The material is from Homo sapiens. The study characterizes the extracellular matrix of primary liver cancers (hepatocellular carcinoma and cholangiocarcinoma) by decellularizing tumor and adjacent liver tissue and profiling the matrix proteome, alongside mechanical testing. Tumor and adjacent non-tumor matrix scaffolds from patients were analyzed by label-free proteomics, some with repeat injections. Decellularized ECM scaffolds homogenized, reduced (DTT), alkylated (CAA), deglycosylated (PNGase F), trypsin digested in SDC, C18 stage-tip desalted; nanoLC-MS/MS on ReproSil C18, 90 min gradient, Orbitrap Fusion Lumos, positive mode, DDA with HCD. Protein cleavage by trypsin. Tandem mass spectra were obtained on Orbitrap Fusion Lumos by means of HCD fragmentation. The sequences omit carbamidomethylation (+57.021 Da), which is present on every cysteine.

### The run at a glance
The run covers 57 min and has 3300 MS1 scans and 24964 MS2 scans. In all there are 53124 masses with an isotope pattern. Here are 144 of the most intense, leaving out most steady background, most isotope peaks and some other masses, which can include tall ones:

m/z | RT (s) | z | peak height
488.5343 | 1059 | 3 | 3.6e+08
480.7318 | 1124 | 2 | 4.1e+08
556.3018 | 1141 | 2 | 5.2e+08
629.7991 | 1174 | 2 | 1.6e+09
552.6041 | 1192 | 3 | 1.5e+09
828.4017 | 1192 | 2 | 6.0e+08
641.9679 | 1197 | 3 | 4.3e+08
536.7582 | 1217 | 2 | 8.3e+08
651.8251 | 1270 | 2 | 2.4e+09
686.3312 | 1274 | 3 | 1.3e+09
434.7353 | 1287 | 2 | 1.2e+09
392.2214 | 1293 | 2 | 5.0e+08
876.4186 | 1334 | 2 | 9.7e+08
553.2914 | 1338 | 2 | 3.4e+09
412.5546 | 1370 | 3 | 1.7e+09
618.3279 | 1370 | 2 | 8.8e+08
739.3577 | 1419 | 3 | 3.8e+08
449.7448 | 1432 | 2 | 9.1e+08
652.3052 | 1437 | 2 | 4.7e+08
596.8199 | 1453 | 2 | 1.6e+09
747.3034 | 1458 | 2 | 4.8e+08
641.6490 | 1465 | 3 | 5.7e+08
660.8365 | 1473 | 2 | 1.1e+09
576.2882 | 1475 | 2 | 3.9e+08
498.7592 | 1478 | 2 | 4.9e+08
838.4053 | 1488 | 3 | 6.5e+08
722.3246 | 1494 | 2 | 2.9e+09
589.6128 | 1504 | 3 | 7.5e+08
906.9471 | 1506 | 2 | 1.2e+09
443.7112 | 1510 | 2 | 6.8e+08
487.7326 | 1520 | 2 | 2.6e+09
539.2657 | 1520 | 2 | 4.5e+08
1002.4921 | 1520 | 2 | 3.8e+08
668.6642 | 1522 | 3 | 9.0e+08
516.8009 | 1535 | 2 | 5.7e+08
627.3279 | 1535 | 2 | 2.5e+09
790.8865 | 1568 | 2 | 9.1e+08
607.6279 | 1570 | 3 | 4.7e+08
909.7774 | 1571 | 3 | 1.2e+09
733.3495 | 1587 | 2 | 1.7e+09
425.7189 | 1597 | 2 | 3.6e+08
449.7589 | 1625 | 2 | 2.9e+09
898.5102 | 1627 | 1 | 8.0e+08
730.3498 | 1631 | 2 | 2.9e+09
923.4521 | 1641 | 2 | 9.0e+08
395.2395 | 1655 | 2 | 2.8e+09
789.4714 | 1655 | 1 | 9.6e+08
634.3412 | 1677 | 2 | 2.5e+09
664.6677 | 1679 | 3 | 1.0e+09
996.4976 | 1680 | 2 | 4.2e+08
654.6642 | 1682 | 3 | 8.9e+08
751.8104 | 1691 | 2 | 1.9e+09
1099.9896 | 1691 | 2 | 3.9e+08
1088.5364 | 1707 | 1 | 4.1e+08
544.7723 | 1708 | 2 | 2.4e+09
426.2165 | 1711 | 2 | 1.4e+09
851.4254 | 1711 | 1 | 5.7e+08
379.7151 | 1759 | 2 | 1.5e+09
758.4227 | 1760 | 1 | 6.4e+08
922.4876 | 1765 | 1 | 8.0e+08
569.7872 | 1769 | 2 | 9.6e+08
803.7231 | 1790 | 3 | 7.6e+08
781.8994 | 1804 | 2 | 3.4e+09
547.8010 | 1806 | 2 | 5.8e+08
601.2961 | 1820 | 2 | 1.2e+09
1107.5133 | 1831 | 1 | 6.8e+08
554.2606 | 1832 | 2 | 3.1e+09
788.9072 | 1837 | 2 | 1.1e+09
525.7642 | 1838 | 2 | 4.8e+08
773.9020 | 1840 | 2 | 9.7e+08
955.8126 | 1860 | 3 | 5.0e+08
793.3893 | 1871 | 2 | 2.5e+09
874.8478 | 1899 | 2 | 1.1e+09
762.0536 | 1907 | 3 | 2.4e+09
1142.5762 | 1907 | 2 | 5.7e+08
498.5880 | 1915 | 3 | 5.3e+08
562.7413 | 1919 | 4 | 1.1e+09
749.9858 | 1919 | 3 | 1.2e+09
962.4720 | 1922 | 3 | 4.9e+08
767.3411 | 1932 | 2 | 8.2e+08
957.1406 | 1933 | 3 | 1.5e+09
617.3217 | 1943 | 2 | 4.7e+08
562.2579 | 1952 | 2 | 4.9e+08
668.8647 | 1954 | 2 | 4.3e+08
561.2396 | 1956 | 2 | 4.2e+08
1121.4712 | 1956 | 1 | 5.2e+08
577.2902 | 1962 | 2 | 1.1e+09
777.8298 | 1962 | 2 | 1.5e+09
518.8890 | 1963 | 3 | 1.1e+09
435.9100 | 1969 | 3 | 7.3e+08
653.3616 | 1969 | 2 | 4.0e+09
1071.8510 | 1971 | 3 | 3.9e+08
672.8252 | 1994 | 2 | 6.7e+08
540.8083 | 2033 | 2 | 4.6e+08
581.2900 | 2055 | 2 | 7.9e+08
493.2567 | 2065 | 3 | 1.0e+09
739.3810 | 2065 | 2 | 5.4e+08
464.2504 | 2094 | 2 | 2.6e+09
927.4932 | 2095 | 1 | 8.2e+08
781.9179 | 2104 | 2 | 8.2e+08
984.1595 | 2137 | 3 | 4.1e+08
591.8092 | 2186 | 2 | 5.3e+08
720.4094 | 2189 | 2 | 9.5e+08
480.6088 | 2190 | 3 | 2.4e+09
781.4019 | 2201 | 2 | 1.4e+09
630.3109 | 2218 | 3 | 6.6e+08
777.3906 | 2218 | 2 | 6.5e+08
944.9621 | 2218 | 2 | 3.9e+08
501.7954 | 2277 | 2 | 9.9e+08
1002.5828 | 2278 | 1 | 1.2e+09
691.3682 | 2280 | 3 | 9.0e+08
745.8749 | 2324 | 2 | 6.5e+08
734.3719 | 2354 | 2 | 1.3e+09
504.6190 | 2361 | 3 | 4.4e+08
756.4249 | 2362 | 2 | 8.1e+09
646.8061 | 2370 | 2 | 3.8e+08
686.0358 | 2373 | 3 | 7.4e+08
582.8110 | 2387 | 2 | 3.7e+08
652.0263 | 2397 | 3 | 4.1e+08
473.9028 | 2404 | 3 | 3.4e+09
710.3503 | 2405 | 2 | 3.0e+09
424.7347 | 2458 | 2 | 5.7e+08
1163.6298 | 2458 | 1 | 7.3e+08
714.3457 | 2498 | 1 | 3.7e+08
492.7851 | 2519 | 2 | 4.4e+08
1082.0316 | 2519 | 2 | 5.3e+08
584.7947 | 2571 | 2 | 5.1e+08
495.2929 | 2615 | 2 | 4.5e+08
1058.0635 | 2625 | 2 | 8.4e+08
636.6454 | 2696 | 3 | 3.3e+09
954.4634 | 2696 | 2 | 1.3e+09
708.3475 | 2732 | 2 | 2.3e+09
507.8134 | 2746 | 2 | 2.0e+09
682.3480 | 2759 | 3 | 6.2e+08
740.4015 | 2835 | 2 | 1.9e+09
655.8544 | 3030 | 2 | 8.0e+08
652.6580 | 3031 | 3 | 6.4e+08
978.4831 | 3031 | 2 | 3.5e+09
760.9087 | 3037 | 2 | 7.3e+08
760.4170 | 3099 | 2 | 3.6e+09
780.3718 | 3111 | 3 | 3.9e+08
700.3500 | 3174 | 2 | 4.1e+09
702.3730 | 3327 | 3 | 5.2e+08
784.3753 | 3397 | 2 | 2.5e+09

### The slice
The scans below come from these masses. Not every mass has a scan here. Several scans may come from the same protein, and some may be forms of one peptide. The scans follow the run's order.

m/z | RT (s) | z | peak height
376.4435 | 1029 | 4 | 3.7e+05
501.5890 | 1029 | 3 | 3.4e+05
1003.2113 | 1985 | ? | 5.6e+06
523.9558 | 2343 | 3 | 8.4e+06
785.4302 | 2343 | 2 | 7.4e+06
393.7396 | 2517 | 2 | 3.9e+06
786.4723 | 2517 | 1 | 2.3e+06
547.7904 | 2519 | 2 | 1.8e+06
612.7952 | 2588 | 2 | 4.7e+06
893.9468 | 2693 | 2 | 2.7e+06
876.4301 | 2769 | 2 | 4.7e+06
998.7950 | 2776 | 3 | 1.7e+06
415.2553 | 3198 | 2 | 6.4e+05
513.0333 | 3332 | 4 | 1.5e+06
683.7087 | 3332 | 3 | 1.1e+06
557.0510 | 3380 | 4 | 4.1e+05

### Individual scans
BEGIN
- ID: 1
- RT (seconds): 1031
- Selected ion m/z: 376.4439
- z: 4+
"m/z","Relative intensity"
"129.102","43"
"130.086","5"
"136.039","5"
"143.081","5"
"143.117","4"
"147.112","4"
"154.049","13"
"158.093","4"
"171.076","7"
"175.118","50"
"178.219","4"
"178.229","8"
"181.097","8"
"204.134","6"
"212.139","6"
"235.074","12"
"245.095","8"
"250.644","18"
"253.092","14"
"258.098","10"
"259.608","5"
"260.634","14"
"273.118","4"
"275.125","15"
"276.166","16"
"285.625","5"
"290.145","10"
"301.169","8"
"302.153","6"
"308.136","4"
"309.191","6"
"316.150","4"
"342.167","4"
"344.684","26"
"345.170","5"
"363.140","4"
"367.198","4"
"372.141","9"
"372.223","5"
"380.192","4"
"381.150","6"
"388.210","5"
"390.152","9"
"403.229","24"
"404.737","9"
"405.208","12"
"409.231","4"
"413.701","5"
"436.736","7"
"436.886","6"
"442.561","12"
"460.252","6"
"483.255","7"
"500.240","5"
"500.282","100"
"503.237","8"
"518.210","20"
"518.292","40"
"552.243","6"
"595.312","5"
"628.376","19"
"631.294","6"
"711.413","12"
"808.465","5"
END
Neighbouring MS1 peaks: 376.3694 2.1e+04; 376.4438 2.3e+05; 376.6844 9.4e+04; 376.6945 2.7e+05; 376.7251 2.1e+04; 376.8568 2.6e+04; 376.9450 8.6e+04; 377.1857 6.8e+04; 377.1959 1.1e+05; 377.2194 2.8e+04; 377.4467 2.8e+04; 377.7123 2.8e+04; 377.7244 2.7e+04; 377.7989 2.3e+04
Likeliest peptide: IHHDQPM[Oxidation]KPLDR
Estimated probability: 99%
Assigned peaks: 158.09 = y1-NH3, 175.12 = y1, 250.64 = y4++, 273.12 = y2-NH3, 290.15 = y2, 316.15 = b5++, 381.15 = HDQ internal, 388.21 = b3, 390.15 = HHD internal, 403.23 = y3, 404.74 = y7-CH4SO++, 405.21 = b10+++, 436.74 = y7++, 483.26 = y4-NH3, 500.28 = y4, 503.24 = b4, 518.21 = HHDQ internal, 628.38 = y5, 631.29 = b5, 711.41 = y6-CH4SO, 808.47 = y7-CH4SO

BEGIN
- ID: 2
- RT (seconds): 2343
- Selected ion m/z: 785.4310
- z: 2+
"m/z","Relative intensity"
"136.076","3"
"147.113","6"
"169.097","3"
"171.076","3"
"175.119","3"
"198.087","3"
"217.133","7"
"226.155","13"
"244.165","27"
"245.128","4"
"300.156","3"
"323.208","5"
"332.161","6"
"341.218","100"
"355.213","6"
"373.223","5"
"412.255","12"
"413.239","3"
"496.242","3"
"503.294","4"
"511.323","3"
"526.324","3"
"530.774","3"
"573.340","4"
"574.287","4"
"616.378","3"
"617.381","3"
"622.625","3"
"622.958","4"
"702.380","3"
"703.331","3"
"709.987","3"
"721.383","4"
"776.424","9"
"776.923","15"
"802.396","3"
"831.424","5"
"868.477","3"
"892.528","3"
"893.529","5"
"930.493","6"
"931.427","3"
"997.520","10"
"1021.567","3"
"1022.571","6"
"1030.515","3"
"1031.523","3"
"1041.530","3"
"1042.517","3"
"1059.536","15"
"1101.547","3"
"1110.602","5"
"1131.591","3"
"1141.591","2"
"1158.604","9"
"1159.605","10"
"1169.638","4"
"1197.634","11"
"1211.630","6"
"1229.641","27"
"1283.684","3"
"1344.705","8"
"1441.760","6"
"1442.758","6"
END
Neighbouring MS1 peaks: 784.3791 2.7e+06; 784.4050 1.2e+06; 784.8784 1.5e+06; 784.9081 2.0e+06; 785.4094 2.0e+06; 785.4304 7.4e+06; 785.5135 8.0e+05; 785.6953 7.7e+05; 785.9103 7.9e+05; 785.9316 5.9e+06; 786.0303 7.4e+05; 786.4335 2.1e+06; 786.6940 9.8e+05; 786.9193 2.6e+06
Likeliest peptide: KPFSIEEVEVAPPK
Estimated probability: 99%
Assigned peaks: 147.11 = y1, 169.10 = AP internal, 217.13 = PF-CO internal, 226.16 = b2, 244.17 = y2, 245.13 = PF internal, 300.16 = EVA internal, 323.21 = y3-H2O, 332.16 = PFS internal, 341.22 = y3, 355.21 = b3-H2O, 373.22 = b3, 412.26 = y4, 511.32 = y5, 573.34 = b5, 574.29 = PFSIE internal, 702.38 = b6, 703.33 = PFSIEE internal, 721.38 = y13++, 776.42 = precursor-H2O++, 776.92 = precursor-NH3++, 831.42 = b7, 868.48 = y8, 930.49 = b8, 997.52 = y9, 1041.53 = b9-H2O, 1042.52 = b9-NH3, 1059.54 = b9, 1110.60 = y10, 1158.60 = b10, 1159.61 = b10 iso1, 1197.63 = y11, 1211.63 = b11-H2O, 1229.64 = b11, 1344.71 = y12, 1441.76 = y13, 1442.76 = y13 iso1

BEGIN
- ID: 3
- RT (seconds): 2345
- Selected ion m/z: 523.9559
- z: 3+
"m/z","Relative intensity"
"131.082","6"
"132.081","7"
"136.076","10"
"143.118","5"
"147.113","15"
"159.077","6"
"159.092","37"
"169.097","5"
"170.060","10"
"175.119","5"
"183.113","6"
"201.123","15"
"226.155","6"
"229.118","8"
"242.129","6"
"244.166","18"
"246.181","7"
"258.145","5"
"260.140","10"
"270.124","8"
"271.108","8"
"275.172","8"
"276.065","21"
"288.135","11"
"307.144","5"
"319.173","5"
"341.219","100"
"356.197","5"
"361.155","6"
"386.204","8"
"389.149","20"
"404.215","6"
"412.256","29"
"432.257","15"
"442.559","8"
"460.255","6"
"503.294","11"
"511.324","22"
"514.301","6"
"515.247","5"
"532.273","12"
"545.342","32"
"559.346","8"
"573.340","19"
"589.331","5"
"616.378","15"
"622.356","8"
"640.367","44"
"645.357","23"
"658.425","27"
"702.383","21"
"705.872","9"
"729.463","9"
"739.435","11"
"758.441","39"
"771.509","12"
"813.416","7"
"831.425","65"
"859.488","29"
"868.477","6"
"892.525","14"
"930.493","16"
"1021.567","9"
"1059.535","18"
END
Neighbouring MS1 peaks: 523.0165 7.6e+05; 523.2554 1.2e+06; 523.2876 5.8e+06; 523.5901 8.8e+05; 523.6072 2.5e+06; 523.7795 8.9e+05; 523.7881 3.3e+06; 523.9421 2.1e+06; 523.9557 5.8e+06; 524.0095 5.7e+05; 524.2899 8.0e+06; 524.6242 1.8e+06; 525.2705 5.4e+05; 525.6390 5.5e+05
The same neutral mass as scan 2, in a different charge state and at about the same time. The peaks in common include scan 2's b8, b9, y1, y2, y3, y4, y5 and y8.
Likeliest peptide: KPFSIEEVEVAPPK
Estimated probability: 99%
Assigned peaks: 147.11 = y1, 169.10 = AP internal, 183.11 = SI-H2O internal, 201.12 = SI internal, 226.16 = b2, 229.12 = EV internal, 244.17 = y2, 341.22 = y3, 356.20 = b3-NH3, 412.26 = y4, 460.26 = b4, 511.32 = y5, 545.34 = a5, 573.34 = b5, 622.36 = y6-H2O, 640.37 = y6, 702.38 = b6, 739.44 = y7, 813.42 = b7-H2O, 831.43 = b7, 868.48 = y8, 930.49 = b8, 1059.54 = b9

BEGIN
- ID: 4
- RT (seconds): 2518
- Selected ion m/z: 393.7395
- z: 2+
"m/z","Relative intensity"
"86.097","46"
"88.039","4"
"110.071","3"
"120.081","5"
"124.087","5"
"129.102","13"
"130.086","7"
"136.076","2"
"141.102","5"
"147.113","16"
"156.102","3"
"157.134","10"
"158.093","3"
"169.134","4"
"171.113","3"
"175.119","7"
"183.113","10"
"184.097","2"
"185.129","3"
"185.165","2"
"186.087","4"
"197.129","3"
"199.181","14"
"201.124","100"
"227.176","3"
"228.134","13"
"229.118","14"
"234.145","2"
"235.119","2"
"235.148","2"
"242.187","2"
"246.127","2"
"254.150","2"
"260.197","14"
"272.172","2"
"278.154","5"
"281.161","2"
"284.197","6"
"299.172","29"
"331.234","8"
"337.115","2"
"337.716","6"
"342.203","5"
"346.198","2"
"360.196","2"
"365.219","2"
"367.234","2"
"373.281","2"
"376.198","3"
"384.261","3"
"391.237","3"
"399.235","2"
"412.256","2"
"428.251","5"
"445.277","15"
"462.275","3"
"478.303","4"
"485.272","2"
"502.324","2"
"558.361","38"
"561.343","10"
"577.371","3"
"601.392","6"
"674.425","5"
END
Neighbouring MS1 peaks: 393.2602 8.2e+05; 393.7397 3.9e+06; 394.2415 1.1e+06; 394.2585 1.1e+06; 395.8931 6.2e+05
Likeliest peptide: DLLNALK
Estimated probability: 98%
Assigned peaks: 86.10 = immonium L/I, 88.04 = a1, 129.10 = y1-H2O, 130.09 = y1-NH3, 147.11 = y1, 157.13 = AL-CO internal, 158.09 = NA-CO internal, 185.13 = AL internal, 186.09 = NA internal, 199.18 = LL-CO internal, 201.12 = a2, 227.18 = LL internal, 228.13 = LN internal, 229.12 = b2, 242.19 = y2-H2O, 260.20 = y2, 299.17 = LNA internal, 331.23 = y3, 342.20 = b3, 412.26 = LLNA internal, 428.25 = y4-NH3, 445.28 = y4, 558.36 = y5

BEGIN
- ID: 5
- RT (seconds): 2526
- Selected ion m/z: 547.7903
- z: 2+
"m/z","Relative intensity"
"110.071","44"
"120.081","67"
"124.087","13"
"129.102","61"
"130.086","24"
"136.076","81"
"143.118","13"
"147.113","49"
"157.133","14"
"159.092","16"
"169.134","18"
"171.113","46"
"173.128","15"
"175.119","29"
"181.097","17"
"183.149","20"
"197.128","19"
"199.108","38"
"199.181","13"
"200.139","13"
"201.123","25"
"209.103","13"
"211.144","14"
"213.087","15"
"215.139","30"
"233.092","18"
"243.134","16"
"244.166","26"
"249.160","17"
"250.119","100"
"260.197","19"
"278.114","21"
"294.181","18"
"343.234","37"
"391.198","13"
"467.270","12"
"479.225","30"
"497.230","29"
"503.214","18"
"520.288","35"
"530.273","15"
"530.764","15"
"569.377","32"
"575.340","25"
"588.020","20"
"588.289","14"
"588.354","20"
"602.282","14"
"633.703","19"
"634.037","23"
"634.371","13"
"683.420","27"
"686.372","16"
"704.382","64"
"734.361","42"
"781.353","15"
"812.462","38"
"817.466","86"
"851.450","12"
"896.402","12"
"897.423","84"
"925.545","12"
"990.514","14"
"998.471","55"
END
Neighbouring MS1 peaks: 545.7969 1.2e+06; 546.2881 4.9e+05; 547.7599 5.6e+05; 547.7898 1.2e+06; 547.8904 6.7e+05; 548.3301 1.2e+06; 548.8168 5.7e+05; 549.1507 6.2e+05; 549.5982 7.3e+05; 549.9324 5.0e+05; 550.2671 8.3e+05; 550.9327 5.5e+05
Likeliest peptide: NYLEDSLLK
Estimated probability: 99%
Assigned peaks: 129.10 = y1-H2O, 130.09 = y1-NH3, 136.08 = immonium Y, 147.11 = y1, 250.12 = a2, 260.20 = y2, 278.11 = b2, 391.20 = b3, 503.21 = b4-NH3, 575.34 = y5, 686.37 = y6-H2O, 704.38 = y6, 817.47 = y7

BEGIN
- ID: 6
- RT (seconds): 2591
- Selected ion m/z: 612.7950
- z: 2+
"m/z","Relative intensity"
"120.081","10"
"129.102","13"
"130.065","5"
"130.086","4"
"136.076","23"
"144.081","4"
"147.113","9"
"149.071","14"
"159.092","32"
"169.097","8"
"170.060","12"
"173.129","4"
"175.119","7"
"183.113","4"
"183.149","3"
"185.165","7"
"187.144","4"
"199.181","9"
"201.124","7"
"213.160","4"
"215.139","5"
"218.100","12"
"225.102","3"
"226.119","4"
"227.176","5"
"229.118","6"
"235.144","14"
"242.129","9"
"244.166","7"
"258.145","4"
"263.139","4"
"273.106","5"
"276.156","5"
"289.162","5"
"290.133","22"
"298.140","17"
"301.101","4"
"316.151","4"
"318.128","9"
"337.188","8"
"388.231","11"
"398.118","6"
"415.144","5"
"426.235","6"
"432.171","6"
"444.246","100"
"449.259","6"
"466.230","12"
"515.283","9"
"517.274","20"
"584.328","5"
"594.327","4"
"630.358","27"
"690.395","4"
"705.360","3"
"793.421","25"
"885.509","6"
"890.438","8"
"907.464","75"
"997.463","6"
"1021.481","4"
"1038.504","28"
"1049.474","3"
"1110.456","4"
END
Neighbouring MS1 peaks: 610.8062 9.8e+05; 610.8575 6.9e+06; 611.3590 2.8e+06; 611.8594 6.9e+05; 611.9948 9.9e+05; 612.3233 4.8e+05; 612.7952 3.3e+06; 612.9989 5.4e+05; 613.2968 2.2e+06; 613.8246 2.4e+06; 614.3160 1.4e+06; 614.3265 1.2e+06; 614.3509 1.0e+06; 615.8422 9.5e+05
Likeliest peptide: WMNYLEVNR
Estimated probability: 99%
Assigned peaks: 136.08 = immonium Y, 159.09 = immonium W, 175.12 = y1, 201.12 = EV-CO internal, 229.12 = EV internal, 289.16 = y2, 290.13 = a2, 318.13 = b2, 388.23 = y3, 415.14 = b3-NH3, 432.17 = b3, 517.27 = y4, 630.36 = y5, 793.42 = y6, 890.44 = y7-NH3, 907.46 = y7, 1021.48 = y8-NH3, 1038.50 = y8

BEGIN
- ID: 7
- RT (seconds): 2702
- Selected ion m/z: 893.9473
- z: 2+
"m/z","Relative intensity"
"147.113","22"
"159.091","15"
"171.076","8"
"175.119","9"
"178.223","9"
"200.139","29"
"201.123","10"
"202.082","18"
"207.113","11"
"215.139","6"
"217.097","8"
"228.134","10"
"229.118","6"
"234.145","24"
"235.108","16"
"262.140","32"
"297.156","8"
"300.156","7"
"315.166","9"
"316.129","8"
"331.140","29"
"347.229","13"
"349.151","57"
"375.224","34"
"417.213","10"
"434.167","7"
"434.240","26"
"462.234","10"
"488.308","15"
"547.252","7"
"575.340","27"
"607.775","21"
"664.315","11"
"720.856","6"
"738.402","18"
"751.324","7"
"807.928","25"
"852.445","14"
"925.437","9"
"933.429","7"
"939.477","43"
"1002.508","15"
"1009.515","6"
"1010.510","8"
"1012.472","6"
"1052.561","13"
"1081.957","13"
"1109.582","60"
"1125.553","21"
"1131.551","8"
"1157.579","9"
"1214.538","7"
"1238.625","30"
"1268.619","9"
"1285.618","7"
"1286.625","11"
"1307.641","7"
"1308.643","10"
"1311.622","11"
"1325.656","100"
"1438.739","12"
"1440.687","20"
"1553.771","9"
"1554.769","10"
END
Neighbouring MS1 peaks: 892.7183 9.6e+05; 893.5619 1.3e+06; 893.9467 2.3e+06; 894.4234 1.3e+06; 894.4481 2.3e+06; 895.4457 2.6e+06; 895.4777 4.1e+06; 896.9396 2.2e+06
Likeliest peptide: FSNISEGLSNYSIIDK
Estimated probability: 99%
Assigned peaks: 147.11 = y1, 200.14 = NI-CO internal, 201.12 = IS internal, 202.08 = SN internal, 207.11 = a2, 217.10 = b2-H2O, 228.13 = NI internal, 229.12 = ID internal, 235.11 = b2, 262.14 = y2, 297.16 = SNI-H2O internal, 300.16 = EGL internal, 315.17 = SNI internal, 331.14 = b3-H2O, 349.15 = b3, 375.22 = y3, 434.24 = a4, 462.23 = b4, 488.31 = y4, 575.34 = y5, 738.40 = y6, 852.45 = y7, 939.48 = y8, 1052.56 = y9, 1109.58 = y10, 1238.63 = y11, 1307.64 = y12-H2O, 1308.64 = y12-H2O iso1, 1325.66 = y12, 1438.74 = y13

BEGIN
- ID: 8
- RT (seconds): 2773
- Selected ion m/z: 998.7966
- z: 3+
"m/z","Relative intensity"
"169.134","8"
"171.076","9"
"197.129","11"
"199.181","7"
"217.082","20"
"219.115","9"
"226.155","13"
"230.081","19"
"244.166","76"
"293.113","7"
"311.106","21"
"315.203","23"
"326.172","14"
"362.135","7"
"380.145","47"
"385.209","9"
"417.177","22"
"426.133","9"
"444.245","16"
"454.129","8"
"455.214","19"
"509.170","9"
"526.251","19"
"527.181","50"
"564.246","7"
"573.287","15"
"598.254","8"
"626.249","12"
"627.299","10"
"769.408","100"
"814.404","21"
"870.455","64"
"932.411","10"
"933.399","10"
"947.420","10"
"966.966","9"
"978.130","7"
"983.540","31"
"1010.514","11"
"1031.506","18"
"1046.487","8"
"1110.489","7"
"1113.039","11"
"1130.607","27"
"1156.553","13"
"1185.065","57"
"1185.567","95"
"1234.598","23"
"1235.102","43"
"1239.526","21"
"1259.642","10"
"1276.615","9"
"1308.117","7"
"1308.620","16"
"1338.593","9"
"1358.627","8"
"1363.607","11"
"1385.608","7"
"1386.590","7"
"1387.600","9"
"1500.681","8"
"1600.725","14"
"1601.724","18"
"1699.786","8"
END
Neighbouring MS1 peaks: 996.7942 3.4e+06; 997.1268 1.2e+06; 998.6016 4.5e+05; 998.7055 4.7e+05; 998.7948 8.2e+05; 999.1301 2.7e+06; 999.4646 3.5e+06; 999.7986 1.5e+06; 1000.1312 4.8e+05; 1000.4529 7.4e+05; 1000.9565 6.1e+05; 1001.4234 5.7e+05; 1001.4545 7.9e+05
Likeliest peptide: TDYM[Oxidation]VGSYGPRAEEYEFLTPVEEAPK
Estimated probability: 99%
Assigned peaks: 169.13 = PV-CO internal, 197.13 = PV internal, 217.08 = b2, 226.16 = y2-H2O, 244.17 = y2, 293.11 = EY internal, 311.11 = YM[Oxidation] internal, 315.20 = y3, 326.17 = PVE internal, 362.14 = b3-H2O, 380.15 = b3, 385.21 = y7++, 426.13 = DYM[Oxidation] internal, 444.25 = y4, 455.21 = PVEE internal, 509.17 = b4-H2O, 526.25 = PVEEA internal, 527.18 = b4, 573.29 = y5, 598.25 = a5, 626.25 = b5, 769.41 = y7, 870.46 = y8, 983.54 = y9, 1031.51 = y18++, 1113.04 = y19++, 1130.61 = y10, 1156.55 = y20++, 1185.07 = y21++, 1185.57 = y21++ iso1, 1234.60 = y22++, 1235.10 = y22++ iso1, 1259.64 = y11, 1308.12 = y23++, 1308.62 = y23++ iso1

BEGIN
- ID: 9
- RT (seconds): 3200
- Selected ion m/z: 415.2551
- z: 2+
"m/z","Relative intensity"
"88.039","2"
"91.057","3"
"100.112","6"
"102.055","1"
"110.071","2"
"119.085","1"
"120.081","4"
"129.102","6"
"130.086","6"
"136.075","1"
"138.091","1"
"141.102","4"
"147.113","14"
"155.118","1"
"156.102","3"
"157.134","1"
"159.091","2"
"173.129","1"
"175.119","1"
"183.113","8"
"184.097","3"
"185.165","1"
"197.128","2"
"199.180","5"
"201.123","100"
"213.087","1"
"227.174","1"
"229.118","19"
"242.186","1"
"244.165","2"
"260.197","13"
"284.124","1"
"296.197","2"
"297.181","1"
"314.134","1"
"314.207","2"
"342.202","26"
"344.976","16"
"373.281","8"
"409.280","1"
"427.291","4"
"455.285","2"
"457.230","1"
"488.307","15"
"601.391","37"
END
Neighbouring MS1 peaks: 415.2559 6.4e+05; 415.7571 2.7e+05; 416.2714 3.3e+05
Likeliest peptide: DLLDLIK
Estimated probability: 75%
Alternatives: DIIDIIK (prob. 20%)
The sequence fits with Ile and with Leu.
Assigned peaks, assuming the first: 88.04 = a1, 129.10 = y1-H2O, 130.09 = y1-NH3, 147.11 = y1, 199.18 = LL-CO internal, 201.12 = a2, 227.17 = LL internal, 229.12 = b2, 242.19 = y2-H2O, 260.20 = y2, 314.21 = a3, 342.20 = b3, 373.28 = y3, 455.29 = LLDL internal, 457.23 = b4, 488.31 = y4, 601.39 = y5

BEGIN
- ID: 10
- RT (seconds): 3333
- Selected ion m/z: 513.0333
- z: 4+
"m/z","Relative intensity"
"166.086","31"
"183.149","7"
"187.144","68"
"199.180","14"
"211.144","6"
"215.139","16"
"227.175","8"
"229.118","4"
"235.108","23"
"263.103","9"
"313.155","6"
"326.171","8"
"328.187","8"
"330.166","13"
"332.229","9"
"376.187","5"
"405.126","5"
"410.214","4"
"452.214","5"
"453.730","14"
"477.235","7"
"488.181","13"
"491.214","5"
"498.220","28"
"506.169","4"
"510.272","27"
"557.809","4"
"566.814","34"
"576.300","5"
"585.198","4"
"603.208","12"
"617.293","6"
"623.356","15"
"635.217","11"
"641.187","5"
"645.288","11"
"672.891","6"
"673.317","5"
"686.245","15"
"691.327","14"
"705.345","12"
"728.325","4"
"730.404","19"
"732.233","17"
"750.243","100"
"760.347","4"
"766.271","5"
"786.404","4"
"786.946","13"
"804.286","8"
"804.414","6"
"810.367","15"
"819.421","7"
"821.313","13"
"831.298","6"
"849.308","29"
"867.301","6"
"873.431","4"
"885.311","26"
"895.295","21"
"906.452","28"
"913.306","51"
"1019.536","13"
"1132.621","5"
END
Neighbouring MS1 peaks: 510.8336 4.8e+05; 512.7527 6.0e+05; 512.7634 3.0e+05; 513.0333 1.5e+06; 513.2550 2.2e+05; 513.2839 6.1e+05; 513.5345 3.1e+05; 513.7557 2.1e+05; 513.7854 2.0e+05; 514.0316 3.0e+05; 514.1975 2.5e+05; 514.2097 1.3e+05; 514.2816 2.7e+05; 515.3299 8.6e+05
Likeliest peptide: TLDFIDVLLLSKDEDGKK
Estimated probability: 99%
Assigned peaks: 187.14 = a2, 215.14 = b2, 328.19 = IDV internal, 330.17 = b3, 332.23 = y3, 376.19 = LDF internal, 410.21 = y7++, 453.73 = y8++, 477.24 = b4, 491.21 = DFID internal, 510.27 = y9++, 557.81 = y10-H2O++, 566.81 = y10++, 576.30 = y5, 623.36 = y11++, 672.89 = y12++, 673.32 = y6-H2O, 691.33 = y6, 705.35 = b6, 730.40 = y13++, 786.40 = b7-H2O, 786.95 = y14++, 804.41 = b7, 819.42 = y7, 906.45 = y8, 1019.54 = y9, 1132.62 = y10

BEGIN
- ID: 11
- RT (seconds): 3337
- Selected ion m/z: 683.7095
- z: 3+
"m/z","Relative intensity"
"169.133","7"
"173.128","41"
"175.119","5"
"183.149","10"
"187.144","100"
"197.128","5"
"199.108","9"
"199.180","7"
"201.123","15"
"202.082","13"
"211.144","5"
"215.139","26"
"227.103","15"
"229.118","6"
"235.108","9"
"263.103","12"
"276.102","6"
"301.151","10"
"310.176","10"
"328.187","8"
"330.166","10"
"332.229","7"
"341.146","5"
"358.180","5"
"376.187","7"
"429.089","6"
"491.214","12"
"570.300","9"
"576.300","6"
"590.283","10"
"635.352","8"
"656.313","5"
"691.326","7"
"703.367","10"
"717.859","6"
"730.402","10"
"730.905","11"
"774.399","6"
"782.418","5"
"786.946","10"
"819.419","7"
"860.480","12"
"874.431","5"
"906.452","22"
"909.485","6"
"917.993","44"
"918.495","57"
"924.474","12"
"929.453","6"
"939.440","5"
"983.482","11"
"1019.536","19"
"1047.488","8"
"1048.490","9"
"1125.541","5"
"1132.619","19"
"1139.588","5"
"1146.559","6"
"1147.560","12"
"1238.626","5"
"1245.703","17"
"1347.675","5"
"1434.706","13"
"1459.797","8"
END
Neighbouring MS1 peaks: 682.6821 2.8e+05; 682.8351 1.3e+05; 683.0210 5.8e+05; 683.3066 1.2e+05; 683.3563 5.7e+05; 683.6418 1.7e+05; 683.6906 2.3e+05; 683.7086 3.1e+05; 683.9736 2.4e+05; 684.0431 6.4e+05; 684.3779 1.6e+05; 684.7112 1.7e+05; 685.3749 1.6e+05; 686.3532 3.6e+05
Same neutral mass as scan 10, at another charge and at about the same time. Recurring here: scan 10's y5, y6, y7, y8, y9, y10, y13++ and y14++.
Likeliest peptide: TLDFIDVLLLSKDEDGKK
Estimated probability: 99%
Assigned peaks: 173.13 = LS-CO internal, 187.14 = a2, 197.13 = b2-H2O, 201.12 = LS internal, 215.14 = b2, 229.12 = LD internal, 235.11 = DF-CO internal, 263.10 = DF internal, 301.15 = DGK internal, 328.19 = IDV internal, 330.17 = b3, 332.23 = y3, 376.19 = LDF internal, 491.21 = DFID internal, 576.30 = y5, 691.33 = y6, 730.40 = y13++, 730.91 = y13++ iso1, 786.95 = y14++, 819.42 = y7, 860.48 = y15++, 906.45 = y8, 909.49 = y16-NH3++, 917.99 = y16++, 918.50 = y16++ iso1, 1019.54 = y9, 1132.62 = y10, 1245.70 = y11, 1459.80 = y13

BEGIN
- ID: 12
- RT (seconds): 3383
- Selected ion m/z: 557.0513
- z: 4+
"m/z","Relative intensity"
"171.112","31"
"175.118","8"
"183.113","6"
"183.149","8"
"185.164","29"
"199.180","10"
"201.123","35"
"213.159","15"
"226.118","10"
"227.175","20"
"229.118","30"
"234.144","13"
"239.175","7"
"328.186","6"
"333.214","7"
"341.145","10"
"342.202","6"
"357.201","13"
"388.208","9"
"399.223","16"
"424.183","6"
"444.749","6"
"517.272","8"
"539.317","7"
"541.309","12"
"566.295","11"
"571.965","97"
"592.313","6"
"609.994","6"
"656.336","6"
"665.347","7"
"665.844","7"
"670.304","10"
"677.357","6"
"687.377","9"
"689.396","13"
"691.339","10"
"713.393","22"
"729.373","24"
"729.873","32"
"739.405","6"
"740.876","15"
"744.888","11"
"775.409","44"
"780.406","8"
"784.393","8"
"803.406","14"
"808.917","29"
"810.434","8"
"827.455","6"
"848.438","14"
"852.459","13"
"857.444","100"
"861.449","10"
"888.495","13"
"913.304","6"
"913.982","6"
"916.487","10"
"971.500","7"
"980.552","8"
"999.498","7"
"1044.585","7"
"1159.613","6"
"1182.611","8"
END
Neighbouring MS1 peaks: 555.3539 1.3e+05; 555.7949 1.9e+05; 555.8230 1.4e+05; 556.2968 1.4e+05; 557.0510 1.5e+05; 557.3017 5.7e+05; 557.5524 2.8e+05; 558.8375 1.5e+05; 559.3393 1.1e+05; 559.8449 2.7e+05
Likeliest peptide: AVIDIPGADTLDKLFDHAVSK
Estimated probability: 99%
Assigned peaks: 171.11 = b2, 185.16 = VI-CO internal, 201.12 = ID-CO internal, 213.16 = VI internal, 226.12 = PGA internal, 229.12 = ID internal, 234.14 = y2, 328.19 = VID internal, 333.21 = y3, 341.15 = PGAD internal, 342.20 = IDI internal, 399.22 = b4, 541.31 = y5, 571.97 = y16+++, 656.34 = y6, 687.38 = y12++, 744.89 = y13++, 780.41 = y14++, 803.41 = y7, 808.92 = y15++, 848.44 = y16-H2O++, 857.44 = y16++, 913.98 = y17++, 916.49 = y8, 971.50 = y18++, 1044.59 = y9, 1159.61 = y10

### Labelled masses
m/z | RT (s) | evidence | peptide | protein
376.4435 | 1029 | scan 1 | IHHDQPM[Oxidation]KPLDR | UGT2B15
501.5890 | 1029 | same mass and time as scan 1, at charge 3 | IHHDQPM[Oxidation]KPLDR | UGT2B15
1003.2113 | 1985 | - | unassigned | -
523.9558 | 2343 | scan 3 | KPFSIEEVEVAPPK | ADH1A (or a close relative)
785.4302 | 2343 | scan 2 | KPFSIEEVEVAPPK | ADH1A (or a close relative)
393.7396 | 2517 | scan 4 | DLLNALK | UGT2B15 (or a close relative)
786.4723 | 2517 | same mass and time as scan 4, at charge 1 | DLLNALK | UGT2B15 (or a close relative)
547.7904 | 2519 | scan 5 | NYLEDSLLK | UGT2B15
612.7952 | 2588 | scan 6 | WMNYLEVNR | ACSL4
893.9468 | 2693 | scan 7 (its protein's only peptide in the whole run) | FSNISEGLSNYSIIDK | KITLG (rests on one peptide)
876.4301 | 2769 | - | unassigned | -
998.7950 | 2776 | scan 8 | TDYM[Oxidation]VGSYGPRAEEYEFLTPVEEAPK | ARHGDIA
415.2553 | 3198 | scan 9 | DLLDLIK (I or L uncertain) | PDS5B (or a close relative)
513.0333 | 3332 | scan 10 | TLDFIDVLLLSKDEDGKK | CYP4F2 (or a close relative)
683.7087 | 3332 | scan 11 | TLDFIDVLLLSKDEDGKK | CYP4F2 (or a close relative)
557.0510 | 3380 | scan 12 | AVIDIPGADTLDKLFDHAVSK | ACSL4

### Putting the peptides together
- Scans 1, 4 and 5: 3 peptides of UDP-glucuronosyltransferase 2B15 (UGT2B15, P54855). These scans cover residues 84-92, 425-431 and 449-460 of its 530 residues. 1 of the peptides could also come from a close relative.
- Scans 6 and 12: 2 peptides of Long-chain-fatty-acid--CoA ligase 4 (ACSL4, O60488). These scans cover residues 69-89 and 125-133 of its 711 residues.